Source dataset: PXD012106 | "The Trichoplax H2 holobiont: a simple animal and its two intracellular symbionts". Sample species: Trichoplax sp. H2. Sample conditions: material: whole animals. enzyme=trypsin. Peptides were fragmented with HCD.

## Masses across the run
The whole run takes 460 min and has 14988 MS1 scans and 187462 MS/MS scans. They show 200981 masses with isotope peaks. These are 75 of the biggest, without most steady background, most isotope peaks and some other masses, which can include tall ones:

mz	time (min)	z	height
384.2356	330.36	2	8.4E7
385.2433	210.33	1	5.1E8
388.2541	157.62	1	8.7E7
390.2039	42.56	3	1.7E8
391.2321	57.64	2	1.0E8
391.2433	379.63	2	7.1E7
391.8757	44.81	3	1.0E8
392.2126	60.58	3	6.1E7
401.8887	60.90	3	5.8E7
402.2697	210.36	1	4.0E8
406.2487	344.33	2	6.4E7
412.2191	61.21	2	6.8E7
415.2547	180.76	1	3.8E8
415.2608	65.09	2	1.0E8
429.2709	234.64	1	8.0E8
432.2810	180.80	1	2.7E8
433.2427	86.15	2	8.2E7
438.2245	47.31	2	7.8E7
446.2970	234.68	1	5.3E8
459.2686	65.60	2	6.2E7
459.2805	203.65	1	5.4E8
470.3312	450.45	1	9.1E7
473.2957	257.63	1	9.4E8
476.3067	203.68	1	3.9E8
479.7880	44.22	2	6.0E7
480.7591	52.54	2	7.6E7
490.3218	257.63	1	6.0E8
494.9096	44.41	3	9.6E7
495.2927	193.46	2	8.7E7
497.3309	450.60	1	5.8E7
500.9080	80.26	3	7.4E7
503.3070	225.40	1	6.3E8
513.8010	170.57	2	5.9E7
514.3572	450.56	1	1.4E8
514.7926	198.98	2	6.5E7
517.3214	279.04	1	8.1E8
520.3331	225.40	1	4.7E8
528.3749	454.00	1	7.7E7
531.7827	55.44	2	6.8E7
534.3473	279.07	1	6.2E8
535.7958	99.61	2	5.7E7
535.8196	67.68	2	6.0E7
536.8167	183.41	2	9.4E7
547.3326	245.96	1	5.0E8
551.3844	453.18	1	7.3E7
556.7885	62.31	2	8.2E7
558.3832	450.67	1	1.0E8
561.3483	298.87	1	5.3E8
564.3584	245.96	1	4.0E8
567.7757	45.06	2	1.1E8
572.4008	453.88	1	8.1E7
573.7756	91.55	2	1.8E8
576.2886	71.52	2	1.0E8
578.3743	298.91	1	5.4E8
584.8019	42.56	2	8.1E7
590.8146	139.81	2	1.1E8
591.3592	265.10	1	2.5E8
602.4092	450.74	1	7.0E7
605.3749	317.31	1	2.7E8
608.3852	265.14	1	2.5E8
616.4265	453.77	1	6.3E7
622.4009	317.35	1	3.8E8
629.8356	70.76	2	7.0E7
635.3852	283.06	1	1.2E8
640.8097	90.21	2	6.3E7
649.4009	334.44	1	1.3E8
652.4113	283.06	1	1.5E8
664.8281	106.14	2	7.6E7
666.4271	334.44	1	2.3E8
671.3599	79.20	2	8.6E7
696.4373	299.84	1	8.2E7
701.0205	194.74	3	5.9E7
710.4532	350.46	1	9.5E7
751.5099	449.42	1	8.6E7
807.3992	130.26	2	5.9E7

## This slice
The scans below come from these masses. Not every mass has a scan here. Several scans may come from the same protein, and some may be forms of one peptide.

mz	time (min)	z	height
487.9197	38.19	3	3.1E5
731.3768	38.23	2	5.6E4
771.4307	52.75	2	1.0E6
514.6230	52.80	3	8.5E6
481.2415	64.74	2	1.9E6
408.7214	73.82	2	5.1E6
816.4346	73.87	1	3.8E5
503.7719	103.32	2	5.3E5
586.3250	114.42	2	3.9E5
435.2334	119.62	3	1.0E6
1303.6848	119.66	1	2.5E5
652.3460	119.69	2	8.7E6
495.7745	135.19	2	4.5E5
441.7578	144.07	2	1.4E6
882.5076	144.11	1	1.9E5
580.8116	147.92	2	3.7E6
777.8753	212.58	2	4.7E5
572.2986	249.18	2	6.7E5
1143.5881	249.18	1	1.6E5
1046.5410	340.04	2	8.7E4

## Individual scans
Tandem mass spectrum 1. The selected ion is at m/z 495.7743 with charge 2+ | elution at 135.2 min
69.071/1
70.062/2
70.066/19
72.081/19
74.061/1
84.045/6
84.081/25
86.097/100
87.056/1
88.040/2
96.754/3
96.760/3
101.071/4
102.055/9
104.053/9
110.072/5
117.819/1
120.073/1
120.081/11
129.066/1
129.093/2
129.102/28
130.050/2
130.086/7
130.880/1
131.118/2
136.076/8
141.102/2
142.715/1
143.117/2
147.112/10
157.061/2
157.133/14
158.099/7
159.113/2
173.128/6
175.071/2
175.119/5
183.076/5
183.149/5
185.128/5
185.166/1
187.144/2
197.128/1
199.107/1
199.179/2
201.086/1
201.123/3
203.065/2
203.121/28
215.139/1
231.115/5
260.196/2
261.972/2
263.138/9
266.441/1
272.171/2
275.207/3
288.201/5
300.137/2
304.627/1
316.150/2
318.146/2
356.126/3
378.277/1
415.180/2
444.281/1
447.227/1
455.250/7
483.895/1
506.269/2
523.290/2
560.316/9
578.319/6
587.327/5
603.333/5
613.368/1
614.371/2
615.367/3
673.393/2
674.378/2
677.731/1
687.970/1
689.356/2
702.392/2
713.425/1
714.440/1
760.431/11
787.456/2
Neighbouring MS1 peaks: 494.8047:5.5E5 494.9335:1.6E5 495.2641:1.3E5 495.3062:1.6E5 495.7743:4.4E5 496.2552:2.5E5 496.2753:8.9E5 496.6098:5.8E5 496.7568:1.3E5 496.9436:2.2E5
Possible sequences:
1) MVSILNTGR | 98%
Fragment ions: V immonium at 72.081 | T immonium at 74.061 | L/I immonium at 86.097 | N immonium at 87.056 | M immonium at 104.053 | y1 at 175.119 | a2 at 203.121 | b2 at 231.115 | b3-H2O at 300.137 | b3 at 318.146 | y4 at 447.227 | y5 at 560.316 | y6 at 673.393 | y7 at 760.431

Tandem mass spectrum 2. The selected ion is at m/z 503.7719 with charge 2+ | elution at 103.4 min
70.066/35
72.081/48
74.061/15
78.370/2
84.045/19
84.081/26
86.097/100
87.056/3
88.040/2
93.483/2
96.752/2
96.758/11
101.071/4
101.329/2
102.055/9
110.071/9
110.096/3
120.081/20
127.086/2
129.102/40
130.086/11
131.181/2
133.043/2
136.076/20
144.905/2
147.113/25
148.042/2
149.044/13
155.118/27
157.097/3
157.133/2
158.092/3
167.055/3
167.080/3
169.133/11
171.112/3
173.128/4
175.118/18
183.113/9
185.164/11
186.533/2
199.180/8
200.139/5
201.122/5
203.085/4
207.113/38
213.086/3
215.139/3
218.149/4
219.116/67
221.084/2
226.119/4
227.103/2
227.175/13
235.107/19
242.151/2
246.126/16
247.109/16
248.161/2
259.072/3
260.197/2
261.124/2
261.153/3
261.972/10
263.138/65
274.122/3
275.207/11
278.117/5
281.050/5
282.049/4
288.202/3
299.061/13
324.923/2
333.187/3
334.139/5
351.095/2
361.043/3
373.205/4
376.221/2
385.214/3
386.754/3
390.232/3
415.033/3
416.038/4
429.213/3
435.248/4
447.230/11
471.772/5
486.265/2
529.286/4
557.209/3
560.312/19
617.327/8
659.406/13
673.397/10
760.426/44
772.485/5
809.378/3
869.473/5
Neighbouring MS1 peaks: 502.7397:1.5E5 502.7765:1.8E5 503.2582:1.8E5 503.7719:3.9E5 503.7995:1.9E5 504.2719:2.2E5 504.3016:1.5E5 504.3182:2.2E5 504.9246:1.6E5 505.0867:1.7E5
Compared with scan 1, the neutral mass is about 16.00 Da heavier. Shared peaks include scan 1's y1, y6 and y7. Moved by the same mass: that scan's b2 to 247.109, b3 to 334.139.
Possible sequences:
1) M(+15.99)VSILNTGR | 99%
Fragment ions: V immonium at 72.081 | T immonium at 74.061 | L/I immonium at 86.097 | N immonium at 87.056 | y1-NH3 at 158.092 | y1 at 175.118 | b2-CH4SO at 183.113 | a2 at 219.116 | b2 at 247.109 | y3 at 333.187 | b3 at 334.139 | b4-H2O at 429.213 | b4 at 447.230 | prec-CH4SO^2 at 471.772 | b5 at 560.312 | y6 at 673.397 | y7 at 760.426

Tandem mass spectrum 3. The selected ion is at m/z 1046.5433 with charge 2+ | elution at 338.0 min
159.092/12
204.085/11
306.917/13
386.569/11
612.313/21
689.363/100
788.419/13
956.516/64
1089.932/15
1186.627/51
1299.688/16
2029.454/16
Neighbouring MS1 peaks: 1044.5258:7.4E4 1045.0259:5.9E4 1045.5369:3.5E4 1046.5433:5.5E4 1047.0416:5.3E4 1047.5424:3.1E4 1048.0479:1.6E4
Possible sequences:
1) SLWTAAYITEPAVPYNAPK | 90%
Fragment ions: W immonium at 159.092 | b6-H2O at 612.313 | y6 at 689.363 | y7 at 788.419 | y9 at 956.516 | y11 at 1186.627 | y12 at 1299.688

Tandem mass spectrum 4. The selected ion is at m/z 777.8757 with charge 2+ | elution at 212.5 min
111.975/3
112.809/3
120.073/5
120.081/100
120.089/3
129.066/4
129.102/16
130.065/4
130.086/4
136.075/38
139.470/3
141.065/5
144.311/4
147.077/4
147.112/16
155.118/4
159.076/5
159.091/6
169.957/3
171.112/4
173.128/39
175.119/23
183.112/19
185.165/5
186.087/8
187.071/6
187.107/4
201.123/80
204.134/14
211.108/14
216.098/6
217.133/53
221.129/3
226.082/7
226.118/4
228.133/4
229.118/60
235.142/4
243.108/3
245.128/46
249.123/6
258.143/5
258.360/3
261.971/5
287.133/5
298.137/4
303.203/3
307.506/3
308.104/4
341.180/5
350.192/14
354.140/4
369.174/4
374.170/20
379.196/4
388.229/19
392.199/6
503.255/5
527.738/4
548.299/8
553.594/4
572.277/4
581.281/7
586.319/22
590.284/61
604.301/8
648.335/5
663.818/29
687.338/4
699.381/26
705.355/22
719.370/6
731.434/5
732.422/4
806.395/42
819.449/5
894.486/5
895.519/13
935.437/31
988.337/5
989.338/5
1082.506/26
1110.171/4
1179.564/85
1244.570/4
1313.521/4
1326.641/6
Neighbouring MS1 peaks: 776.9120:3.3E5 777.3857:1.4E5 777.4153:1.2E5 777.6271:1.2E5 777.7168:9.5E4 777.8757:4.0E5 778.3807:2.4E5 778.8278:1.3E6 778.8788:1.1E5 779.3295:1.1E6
Possible sequences:
1) EVFPFETTTDNVR | 99%
Fragment ions: F immonium at 120.081 | y1 at 175.119 | a2 at 201.123 | b2-H2O at 211.108 | FP-CO internal at 217.133 | b2 at 229.118 | FP internal at 245.128 | PFE internal at 374.170 | y3 at 388.229 | FPF internal at 392.199 | y4 at 503.255 | y10-H2O^2 at 581.281 | y10^2 at 590.284 | y5 at 604.301 | y11^2 at 663.818 | y6-H2O at 687.338 | y6 at 705.355 | y7 at 806.395 | y8 at 935.437 | y9 at 1082.506 | y10 at 1179.564 | y11 at 1326.641

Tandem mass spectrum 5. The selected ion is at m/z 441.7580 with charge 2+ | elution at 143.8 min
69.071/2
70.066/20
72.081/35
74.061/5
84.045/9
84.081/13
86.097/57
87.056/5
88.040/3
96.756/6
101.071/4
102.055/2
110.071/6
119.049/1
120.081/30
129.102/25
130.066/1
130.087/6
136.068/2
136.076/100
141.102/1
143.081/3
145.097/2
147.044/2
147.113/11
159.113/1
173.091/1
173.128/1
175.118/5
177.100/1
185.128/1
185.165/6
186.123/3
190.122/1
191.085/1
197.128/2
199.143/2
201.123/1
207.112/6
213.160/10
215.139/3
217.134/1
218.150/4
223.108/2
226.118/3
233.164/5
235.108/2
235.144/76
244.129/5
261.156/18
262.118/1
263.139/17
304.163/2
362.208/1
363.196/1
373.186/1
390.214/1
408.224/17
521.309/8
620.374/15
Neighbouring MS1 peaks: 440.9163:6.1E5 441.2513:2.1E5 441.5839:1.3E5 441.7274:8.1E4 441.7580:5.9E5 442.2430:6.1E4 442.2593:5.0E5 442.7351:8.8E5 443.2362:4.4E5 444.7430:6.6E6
Possible sequences:
1) YVVLFNK | 99%
Fragment ions: V immonium at 72.081 | K-NH3 immonium at 84.081 | L/I immonium at 86.097 | N immonium at 87.056 | F immonium at 120.081 | y1-H2O at 129.102 | y1-NH3 at 130.087 | Y immonium at 136.076 | y1 at 147.113 | VL-CO internal at 185.165 | VV internal at 199.143 | VL internal at 213.160 | a2 at 235.144 | y2-NH3 at 244.129 | y2 at 261.156 | FN internal at 262.118 | b2 at 263.139 | b3 at 362.208 | y3-H2O at 390.214 | y3 at 408.224 | y4 at 521.309 | y5 at 620.374

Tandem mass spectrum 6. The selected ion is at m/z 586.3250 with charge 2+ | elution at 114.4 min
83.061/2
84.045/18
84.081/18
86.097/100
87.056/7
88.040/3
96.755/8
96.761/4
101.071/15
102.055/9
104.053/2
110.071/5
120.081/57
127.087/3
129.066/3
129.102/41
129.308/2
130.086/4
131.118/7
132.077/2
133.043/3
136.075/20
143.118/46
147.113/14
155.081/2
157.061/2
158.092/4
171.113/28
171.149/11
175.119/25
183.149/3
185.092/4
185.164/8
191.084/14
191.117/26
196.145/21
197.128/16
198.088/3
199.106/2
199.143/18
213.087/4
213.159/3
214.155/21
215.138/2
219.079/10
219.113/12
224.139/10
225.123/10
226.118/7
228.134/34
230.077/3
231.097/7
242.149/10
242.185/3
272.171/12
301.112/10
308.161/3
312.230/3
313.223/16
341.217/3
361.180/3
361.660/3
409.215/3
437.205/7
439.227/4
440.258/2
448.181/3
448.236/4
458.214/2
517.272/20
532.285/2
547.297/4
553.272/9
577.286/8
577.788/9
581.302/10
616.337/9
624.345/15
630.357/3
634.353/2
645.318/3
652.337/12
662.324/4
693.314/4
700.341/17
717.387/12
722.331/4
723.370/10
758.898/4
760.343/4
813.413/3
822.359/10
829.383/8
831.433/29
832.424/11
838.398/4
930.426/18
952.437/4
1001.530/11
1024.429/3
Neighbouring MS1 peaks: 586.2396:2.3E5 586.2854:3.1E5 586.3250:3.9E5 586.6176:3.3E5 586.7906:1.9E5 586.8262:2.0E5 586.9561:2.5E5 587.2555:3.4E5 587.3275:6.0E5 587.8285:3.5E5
Possible sequences:
1) VAGINTVGVGER | 99%
Fragment ions: E-H2O immonium at 84.045 | L/I immonium at 86.097 | N immonium at 87.056 | E immonium at 102.055 | a2 at 143.118 | y1-NH3 at 158.092 | b2 at 171.113 | y1 at 175.119 | b3 at 228.134 | AGI internal at 242.149 | a4 at 313.223 | b4 at 341.217 | y3 at 361.180 | y5 at 517.272 | y6 at 616.337 | y7 at 717.387 | y8-H2O at 813.413 | y8 at 831.433 | y10 at 1001.530
Another precursor seems to contribute: FANDAATAFSR, charge 2, m/z 585.78; its peaks: b2 at 219.113 | y3 at 409.215 | b4 at 448.181 | y5 at 581.302 | y6 at 652.337 | y8 at 838.398

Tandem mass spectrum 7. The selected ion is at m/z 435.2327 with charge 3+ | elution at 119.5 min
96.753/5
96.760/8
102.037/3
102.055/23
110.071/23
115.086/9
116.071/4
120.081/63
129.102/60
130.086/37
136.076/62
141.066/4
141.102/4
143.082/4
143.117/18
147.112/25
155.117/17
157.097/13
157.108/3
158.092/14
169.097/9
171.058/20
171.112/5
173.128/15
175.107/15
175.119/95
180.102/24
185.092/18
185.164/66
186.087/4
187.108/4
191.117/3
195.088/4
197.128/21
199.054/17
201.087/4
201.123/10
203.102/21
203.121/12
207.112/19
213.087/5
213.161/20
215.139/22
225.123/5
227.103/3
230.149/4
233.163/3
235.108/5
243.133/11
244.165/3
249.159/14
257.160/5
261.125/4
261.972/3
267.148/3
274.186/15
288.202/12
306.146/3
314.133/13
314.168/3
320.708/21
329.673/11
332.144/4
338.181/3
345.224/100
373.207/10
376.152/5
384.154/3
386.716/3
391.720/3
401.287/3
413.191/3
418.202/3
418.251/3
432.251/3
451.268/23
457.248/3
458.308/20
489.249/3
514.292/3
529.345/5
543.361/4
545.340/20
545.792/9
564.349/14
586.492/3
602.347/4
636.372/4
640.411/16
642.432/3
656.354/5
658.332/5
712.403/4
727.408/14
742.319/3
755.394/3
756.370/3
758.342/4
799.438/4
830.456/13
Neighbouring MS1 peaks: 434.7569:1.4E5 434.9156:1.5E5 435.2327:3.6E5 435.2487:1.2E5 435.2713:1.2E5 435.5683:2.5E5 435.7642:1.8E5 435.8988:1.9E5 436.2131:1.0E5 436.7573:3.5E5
Possible sequences:
1) TTEIEANSIAVR | 99%
Fragment ions: E immonium at 102.055 | y1-H2O at 157.108 | y1-NH3 at 158.092 | a2 at 175.107 | y1 at 175.119 | b2-H2O at 185.092 | b2 at 203.102 | y2-NH3 at 257.160 | y2 at 274.186 | b3-H2O at 314.133 | IEA internal at 314.168 | b3 at 332.144 | y3 at 345.224 | y4 at 458.308 | y5 at 545.340 | y7-H2O at 712.403 | b7-NH3 at 742.319

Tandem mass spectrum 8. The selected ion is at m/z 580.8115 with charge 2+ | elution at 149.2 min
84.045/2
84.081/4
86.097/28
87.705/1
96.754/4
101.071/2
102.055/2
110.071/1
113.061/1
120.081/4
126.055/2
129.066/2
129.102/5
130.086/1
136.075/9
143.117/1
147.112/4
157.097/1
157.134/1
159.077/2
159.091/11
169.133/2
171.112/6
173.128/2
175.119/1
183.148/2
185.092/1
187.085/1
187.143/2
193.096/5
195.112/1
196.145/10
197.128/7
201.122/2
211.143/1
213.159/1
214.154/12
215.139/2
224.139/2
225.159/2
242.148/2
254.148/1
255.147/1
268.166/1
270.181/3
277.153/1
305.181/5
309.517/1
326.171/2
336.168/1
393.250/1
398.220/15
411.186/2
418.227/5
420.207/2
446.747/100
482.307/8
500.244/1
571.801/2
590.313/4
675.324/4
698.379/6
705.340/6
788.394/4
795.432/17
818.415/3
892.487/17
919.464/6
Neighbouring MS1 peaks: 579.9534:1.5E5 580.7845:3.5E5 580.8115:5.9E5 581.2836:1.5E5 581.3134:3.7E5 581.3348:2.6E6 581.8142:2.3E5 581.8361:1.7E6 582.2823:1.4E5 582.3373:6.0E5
Possible sequences:
1) QITLDGIDGTK | 99%
Fragment ions: Q-NH3 immonium at 84.045 | K-NH3 immonium at 84.081 | L/I immonium at 86.097 | a1 at 101.071 | y1-H2O at 129.102 | y1-NH3 at 130.086 | y1 at 147.112 | a2 at 214.154 | b2-H2O at 224.139 | b2 at 242.148 | y3 at 305.181 | b3-NH3 at 326.171 | y4 at 420.207 | prec-H2O^2 at 571.801 | y6 at 590.313 | y7 at 705.340 | y8 at 818.415 | y9 at 919.464
Another precursor seems to contribute: IGVPPSEPLPR, charge 2, m/z 581.33; its peaks: b2 at 171.112 | y1 at 175.119 | b3 at 270.181 | y4 at 482.307 | y6 at 698.379 | y7 at 795.432 | y8 at 892.487

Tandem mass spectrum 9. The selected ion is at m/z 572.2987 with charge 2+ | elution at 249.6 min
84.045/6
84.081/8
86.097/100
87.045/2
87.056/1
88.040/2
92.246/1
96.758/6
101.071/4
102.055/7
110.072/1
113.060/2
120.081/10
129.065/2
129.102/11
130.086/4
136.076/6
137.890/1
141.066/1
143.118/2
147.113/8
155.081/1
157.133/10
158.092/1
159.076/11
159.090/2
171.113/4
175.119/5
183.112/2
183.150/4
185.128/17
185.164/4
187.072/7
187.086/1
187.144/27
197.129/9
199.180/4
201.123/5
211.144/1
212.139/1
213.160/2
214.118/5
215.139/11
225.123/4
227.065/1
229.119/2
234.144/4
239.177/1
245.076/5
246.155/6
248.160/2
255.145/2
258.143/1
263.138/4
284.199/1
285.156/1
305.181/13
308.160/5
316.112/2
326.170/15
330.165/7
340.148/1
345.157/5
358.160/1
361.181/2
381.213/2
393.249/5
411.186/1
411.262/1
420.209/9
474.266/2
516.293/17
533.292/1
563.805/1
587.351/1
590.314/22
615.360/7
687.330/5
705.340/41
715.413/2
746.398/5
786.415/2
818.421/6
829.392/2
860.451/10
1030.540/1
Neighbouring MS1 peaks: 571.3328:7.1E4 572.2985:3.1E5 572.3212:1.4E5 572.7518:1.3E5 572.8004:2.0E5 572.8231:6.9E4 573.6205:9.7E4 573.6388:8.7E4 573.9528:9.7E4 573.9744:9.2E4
Relative to scan 8, the neutral mass is about 17.03 Da lighter. Shared peaks include that scan's y1, y3, y4, y6, y7 and y8. Shifted by that mass: that scan's b2 to 225.123.
Possible sequences:
1) (-17.03)-QITLDGIDGTK | 99%
Fragment ions: a1 at 84.045 | K-NH3 immonium at 84.081 | L/I immonium at 86.097 | D immonium at 88.040 | Q immonium at 101.071 | y1-H2O at 129.102 | y1-NH3 at 130.086 | GT-H2O internal at 141.066 | GI-CO internal at 143.118 | y1 at 147.113 | GT internal at 159.076 | GI internal at 171.113 | IT-CO internal at 187.144 | a2 at 197.129 | LD-CO internal at 201.123 | IT internal at 215.139 | b2 at 225.123 | LD internal at 229.119 | y2 at 248.160 | y5-H2O^2 at 258.143 | y3 at 305.181 | b3-H2O at 308.160 | b3 at 326.170 | TLD internal at 330.165 | y4 at 420.209 | y5 at 533.292 | y6 at 590.314 | y7-H2O at 687.330 | y7 at 705.340 | y8 at 818.421

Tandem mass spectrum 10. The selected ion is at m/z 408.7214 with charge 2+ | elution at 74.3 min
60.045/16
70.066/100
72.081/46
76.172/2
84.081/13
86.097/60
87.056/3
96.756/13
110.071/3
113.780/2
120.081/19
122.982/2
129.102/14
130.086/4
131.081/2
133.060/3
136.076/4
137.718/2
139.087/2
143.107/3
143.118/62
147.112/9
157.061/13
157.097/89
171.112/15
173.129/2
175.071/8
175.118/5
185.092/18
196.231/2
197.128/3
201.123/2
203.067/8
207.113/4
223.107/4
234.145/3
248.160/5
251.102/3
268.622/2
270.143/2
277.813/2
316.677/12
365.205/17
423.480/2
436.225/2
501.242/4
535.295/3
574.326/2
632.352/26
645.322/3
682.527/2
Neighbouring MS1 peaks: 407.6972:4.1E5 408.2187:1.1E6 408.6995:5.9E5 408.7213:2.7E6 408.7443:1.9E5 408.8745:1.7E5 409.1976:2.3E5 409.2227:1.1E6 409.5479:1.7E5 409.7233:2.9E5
Possible sequences:
1) SPPVNFR | 95%
Fragment ions: a1 at 60.045 | P immonium at 70.066 | V immonium at 72.081 | N immonium at 87.056 | F immonium at 120.081 | a2 at 157.097 | y1 at 175.118 | b2 at 185.092 | PV internal at 197.128 | y5^2 at 316.677 | y6^2 at 365.205 | y3 at 436.225 | y4 at 535.295 | y5 at 632.352

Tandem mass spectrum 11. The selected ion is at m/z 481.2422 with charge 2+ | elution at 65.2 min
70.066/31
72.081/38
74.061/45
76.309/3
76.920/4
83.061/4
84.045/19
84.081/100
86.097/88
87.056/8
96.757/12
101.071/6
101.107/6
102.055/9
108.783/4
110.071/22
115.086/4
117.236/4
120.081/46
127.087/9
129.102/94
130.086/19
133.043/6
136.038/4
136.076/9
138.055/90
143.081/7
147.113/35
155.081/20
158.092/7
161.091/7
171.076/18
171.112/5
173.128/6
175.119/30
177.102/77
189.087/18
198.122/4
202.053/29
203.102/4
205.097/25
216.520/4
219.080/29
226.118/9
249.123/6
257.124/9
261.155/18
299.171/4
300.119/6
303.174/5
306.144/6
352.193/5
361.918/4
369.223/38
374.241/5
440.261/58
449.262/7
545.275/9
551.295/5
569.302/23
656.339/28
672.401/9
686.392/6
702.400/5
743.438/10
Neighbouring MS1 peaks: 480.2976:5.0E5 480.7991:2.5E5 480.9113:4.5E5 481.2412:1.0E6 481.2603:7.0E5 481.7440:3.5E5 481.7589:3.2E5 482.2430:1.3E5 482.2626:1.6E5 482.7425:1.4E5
Possible sequences:
1) GFTSEAPPR | 99%
Fragment ions: P immonium at 70.066 | T immonium at 74.061 | E-H2O immonium at 84.045 | E immonium at 102.055 | F immonium at 120.081 | y1-NH3 at 158.092 | y1 at 175.119 | a2 at 177.102 | b2 at 205.097 | b3 at 306.144 | y3-NH3 at 352.193 | y3 at 369.223 | y4 at 440.261 | y5-H2O at 551.295 | y5 at 569.302 | y6 at 656.339

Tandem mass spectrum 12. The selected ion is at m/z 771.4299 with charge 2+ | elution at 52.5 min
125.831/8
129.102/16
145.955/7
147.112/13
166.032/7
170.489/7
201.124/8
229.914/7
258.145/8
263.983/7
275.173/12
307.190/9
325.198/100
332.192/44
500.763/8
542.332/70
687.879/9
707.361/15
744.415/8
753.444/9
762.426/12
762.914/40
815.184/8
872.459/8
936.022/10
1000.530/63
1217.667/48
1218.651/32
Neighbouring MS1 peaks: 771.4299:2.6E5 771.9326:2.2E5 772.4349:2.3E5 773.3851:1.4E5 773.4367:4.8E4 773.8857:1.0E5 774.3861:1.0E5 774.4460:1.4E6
Possible sequences:
1) APRPPPQQQPLGQK | 99%
Fragment ions: y1-H2O at 129.102 | y1 at 147.112 | y2-NH3 at 258.145 | y2 at 275.173 | b3-H2O at 307.190 | b3 at 325.198 | y3 at 332.192 | b9^2 at 500.763 | y5 at 542.332 | b7 at 744.415 | prec-H2O^2 at 762.426 | prec-NH3^2 at 762.914 | b8 at 872.459 | b9 at 1000.530 | y11 at 1217.667

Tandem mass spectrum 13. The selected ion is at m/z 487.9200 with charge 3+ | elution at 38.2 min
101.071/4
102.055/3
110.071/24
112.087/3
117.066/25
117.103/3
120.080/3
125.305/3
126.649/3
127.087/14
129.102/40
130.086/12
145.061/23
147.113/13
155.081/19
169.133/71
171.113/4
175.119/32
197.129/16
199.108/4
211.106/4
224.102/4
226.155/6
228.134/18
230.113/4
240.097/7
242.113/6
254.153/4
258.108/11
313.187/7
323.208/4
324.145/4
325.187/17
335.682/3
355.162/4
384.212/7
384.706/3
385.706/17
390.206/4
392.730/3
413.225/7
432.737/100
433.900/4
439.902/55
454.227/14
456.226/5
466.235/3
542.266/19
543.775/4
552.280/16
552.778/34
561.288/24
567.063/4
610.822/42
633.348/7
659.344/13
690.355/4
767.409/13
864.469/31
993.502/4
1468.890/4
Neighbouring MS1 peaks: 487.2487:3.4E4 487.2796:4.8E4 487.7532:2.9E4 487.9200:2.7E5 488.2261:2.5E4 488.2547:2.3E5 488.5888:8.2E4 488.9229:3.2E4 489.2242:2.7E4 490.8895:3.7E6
Possible sequences:
1) SGPVQEPPKETHR | 99%
Fragment ions: Q immonium at 101.071 | E immonium at 102.055 | H immonium at 110.071 | R-NH3 immonium at 112.087 | a2 at 117.066 | GP-CO internal at 127.087 | b2 at 145.061 | GP internal at 155.081 | PV-CO internal at 169.133 | y1 at 175.119 | PV internal at 197.129 | b3-H2O at 224.102 | PK internal at 226.155 | VQ internal at 228.134 | QE-CO internal at 230.113 | QE-H2O internal at 240.097 | b3 at 242.113 | QE internal at 258.108 | PPK internal at 323.208 | PVQ internal at 325.187 | y5^2 at 335.682 | QEP internal at 355.162 | y6^2 at 384.212 | y3 at 413.225 | y7^2 at 432.737 | y11^3 at 439.902 | PVQE internal at 454.227 | y4 at 542.266 | y9-H2O^2 at 552.280 | y9-NH3^2 at 552.778 | y9^2 at 561.288 | y10^2 at 610.822 | y11^2 at 659.344 | PPKETH internal at 690.355 | y6 at 767.409 | y7 at 864.469 | y8 at 993.502

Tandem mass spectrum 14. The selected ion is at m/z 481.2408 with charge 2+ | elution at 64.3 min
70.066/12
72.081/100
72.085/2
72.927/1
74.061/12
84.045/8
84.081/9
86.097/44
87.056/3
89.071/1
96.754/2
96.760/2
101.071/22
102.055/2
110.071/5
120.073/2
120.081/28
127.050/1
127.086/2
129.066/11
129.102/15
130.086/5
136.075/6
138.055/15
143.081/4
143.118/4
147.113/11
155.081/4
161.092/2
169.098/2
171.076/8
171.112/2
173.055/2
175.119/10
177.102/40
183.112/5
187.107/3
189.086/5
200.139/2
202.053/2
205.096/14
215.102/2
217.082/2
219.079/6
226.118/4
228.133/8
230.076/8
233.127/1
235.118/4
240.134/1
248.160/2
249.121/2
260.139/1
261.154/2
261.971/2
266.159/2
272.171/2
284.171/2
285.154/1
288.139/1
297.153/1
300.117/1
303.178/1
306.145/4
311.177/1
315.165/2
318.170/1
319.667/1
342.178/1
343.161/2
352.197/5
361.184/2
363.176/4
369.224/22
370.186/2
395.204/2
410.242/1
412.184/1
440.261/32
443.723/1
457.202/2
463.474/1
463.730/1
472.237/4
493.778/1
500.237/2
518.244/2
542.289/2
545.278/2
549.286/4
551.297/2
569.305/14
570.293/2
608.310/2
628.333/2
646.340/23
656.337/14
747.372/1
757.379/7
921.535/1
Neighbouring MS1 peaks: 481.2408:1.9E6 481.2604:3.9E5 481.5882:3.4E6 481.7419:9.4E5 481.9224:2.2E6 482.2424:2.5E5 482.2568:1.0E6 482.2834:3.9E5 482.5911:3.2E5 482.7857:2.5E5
The same precursor as scan 11. Recurring here: that scan's b2, b3, y1, y3, y4, y5 and y6.
Possible sequences:
1) GFTSEAPPR | 99%
Fragment ions: P immonium at 70.066 | T immonium at 74.061 | E-H2O immonium at 84.045 | E immonium at 102.055 | F immonium at 120.081 | y1 at 175.119 | a2 at 177.102 | b2 at 205.096 | y2 at 272.171 | y5^2 at 285.154 | b3-H2O at 288.139 | b3 at 306.145 | y6-H2O^2 at 319.667 | y3-NH3 at 352.197 | y3 at 369.224 | y7-H2O^2 at 370.186 | y4 at 440.261 | y8-H2O^2 at 443.723 | prec-H2O^2 at 472.237 | y5-H2O at 551.297 | y5 at 569.305 | y6 at 656.337 | y7 at 757.379
Another precursor seems to contribute: GAVDGGLNIPHQHK, charge 3, m/z 481.59; its peaks: b2 at 129.066 | y1 at 147.113 | b3 at 228.133 | y2 at 284.171 | b4 at 343.161 | b6 at 457.202 | y4 at 549.286 | y5 at 646.340

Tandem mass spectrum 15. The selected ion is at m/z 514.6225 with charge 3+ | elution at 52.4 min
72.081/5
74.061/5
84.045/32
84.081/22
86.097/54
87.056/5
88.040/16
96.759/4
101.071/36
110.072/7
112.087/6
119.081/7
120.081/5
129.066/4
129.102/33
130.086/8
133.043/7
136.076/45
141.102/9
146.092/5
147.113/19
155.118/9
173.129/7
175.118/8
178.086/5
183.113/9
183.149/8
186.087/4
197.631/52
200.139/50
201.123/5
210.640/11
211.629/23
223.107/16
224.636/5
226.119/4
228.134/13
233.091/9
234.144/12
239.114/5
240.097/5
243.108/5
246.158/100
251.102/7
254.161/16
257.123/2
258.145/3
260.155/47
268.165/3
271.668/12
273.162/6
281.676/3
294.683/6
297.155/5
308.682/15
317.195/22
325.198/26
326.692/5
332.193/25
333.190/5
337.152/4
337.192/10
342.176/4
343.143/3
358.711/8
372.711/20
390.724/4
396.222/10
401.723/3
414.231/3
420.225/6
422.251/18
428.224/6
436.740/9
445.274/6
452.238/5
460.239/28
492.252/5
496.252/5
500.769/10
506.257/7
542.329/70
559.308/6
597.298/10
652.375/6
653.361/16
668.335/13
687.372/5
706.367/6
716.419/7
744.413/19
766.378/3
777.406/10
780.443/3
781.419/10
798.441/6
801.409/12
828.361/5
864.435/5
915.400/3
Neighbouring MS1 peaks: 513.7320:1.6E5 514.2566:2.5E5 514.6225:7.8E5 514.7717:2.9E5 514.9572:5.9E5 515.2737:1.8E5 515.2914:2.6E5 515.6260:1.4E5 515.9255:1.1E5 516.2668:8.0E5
The same neutral mass as scan 12, at another charge and at about the same time. The peaks in common include that scan's b3, b7, b9^2, y1, y3 and y5.
Possible sequences:
1) APRPPPQQQPLGQK | 99%
Fragment ions: y1^2 at 74.061 | Q-NH3 immonium at 84.045 | K-NH3 immonium at 84.081 | L/I immonium at 86.097 | Q immonium at 101.071 | R-NH3 immonium at 112.087 | y1-H2O at 129.102 | y1-NH3 at 130.086 | a2 at 141.102 | y1 at 147.113 | b4^2 at 211.629 | y2-NH3 at 258.145 | b5^2 at 260.155 | PLG internal at 268.165 | y5^2 at 271.668 | b6^2 at 308.682 | b3 at 325.198 | y3 at 332.193 | b7^2 at 372.711 | QPLG internal at 396.222 | PPPQ internal at 420.225 | b4 at 422.251 | b8-NH3^2 at 428.224 | b8^2 at 436.740 | y4 at 445.274 | b9-NH3^2 at 492.252 | b9^2 at 500.769 | y5 at 542.329 | y6-NH3 at 653.361 | a7 at 716.419 | b7 at 744.413 | y7-NH3 at 781.419 | y7 at 798.441

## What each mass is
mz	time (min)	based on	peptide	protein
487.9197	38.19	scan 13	SGPVQEPPKETHR	Uncharacterized protein (B3RXC1)
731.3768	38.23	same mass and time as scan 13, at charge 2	SGPVQEPPKETHR	Uncharacterized protein (B3RXC1)
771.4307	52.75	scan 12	APRPPPQQQPLGQK	Uncharacterized protein (B3RXC1)
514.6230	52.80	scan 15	APRPPPQQQPLGQK	Uncharacterized protein (B3RXC1)
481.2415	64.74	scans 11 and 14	GFTSEAPPR	Uncharacterized protein (B3RXC1)
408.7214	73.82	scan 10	SPPVNFR	Uncharacterized protein (B3RXC1)
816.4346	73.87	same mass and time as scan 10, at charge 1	SPPVNFR	Uncharacterized protein (B3RXC1)
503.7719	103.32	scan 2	M(+15.99)VSILNTGR	Uncharacterized protein (B3RXC1)
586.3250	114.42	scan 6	VAGINTVGVGER	Uncharacterized protein (B3RXC1)
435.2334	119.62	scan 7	TTEIEANSIAVR	Uncharacterized protein (B3RXC1)
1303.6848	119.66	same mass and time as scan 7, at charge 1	TTEIEANSIAVR	Uncharacterized protein (B3RXC1)
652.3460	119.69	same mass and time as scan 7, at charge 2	TTEIEANSIAVR	Uncharacterized protein (B3RXC1)
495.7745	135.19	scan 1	MVSILNTGR	Uncharacterized protein (B3RXC1)
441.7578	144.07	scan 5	YVVLFNK	Uncharacterized protein (B3RXC1)
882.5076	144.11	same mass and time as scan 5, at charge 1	YVVLFNK	Uncharacterized protein (B3RXC1)
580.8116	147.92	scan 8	QITLDGIDGTK	Uncharacterized protein (B3RXC1)
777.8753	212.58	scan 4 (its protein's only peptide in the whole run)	EVFPFETTTDNVR	Globin domain-containing protein (B3RYV6) (rests on one peptide)
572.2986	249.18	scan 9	(-17.03)-QITLDGIDGTK	Uncharacterized protein (B3RXC1)
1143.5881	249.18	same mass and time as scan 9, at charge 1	(-17.03)-QITLDGIDGTK	Uncharacterized protein (B3RXC1)
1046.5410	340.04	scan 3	SLWTAAYITEPAVPYNAPK	Uncharacterized protein (B3RXC1)

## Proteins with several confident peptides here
- Scans 1, 2, 3, 5, 6, 7, 8, 9, 10, 11, 12, 13, 14 and 15: 10 peptides of Uncharacterized protein (TRIADDRAFT_56157, B3RXC1, Trichoplax adhaerens). These scans cover residues 121-127, 190-220, 309-336, 569-579, 585-593 and 647-673 of its 715 residues.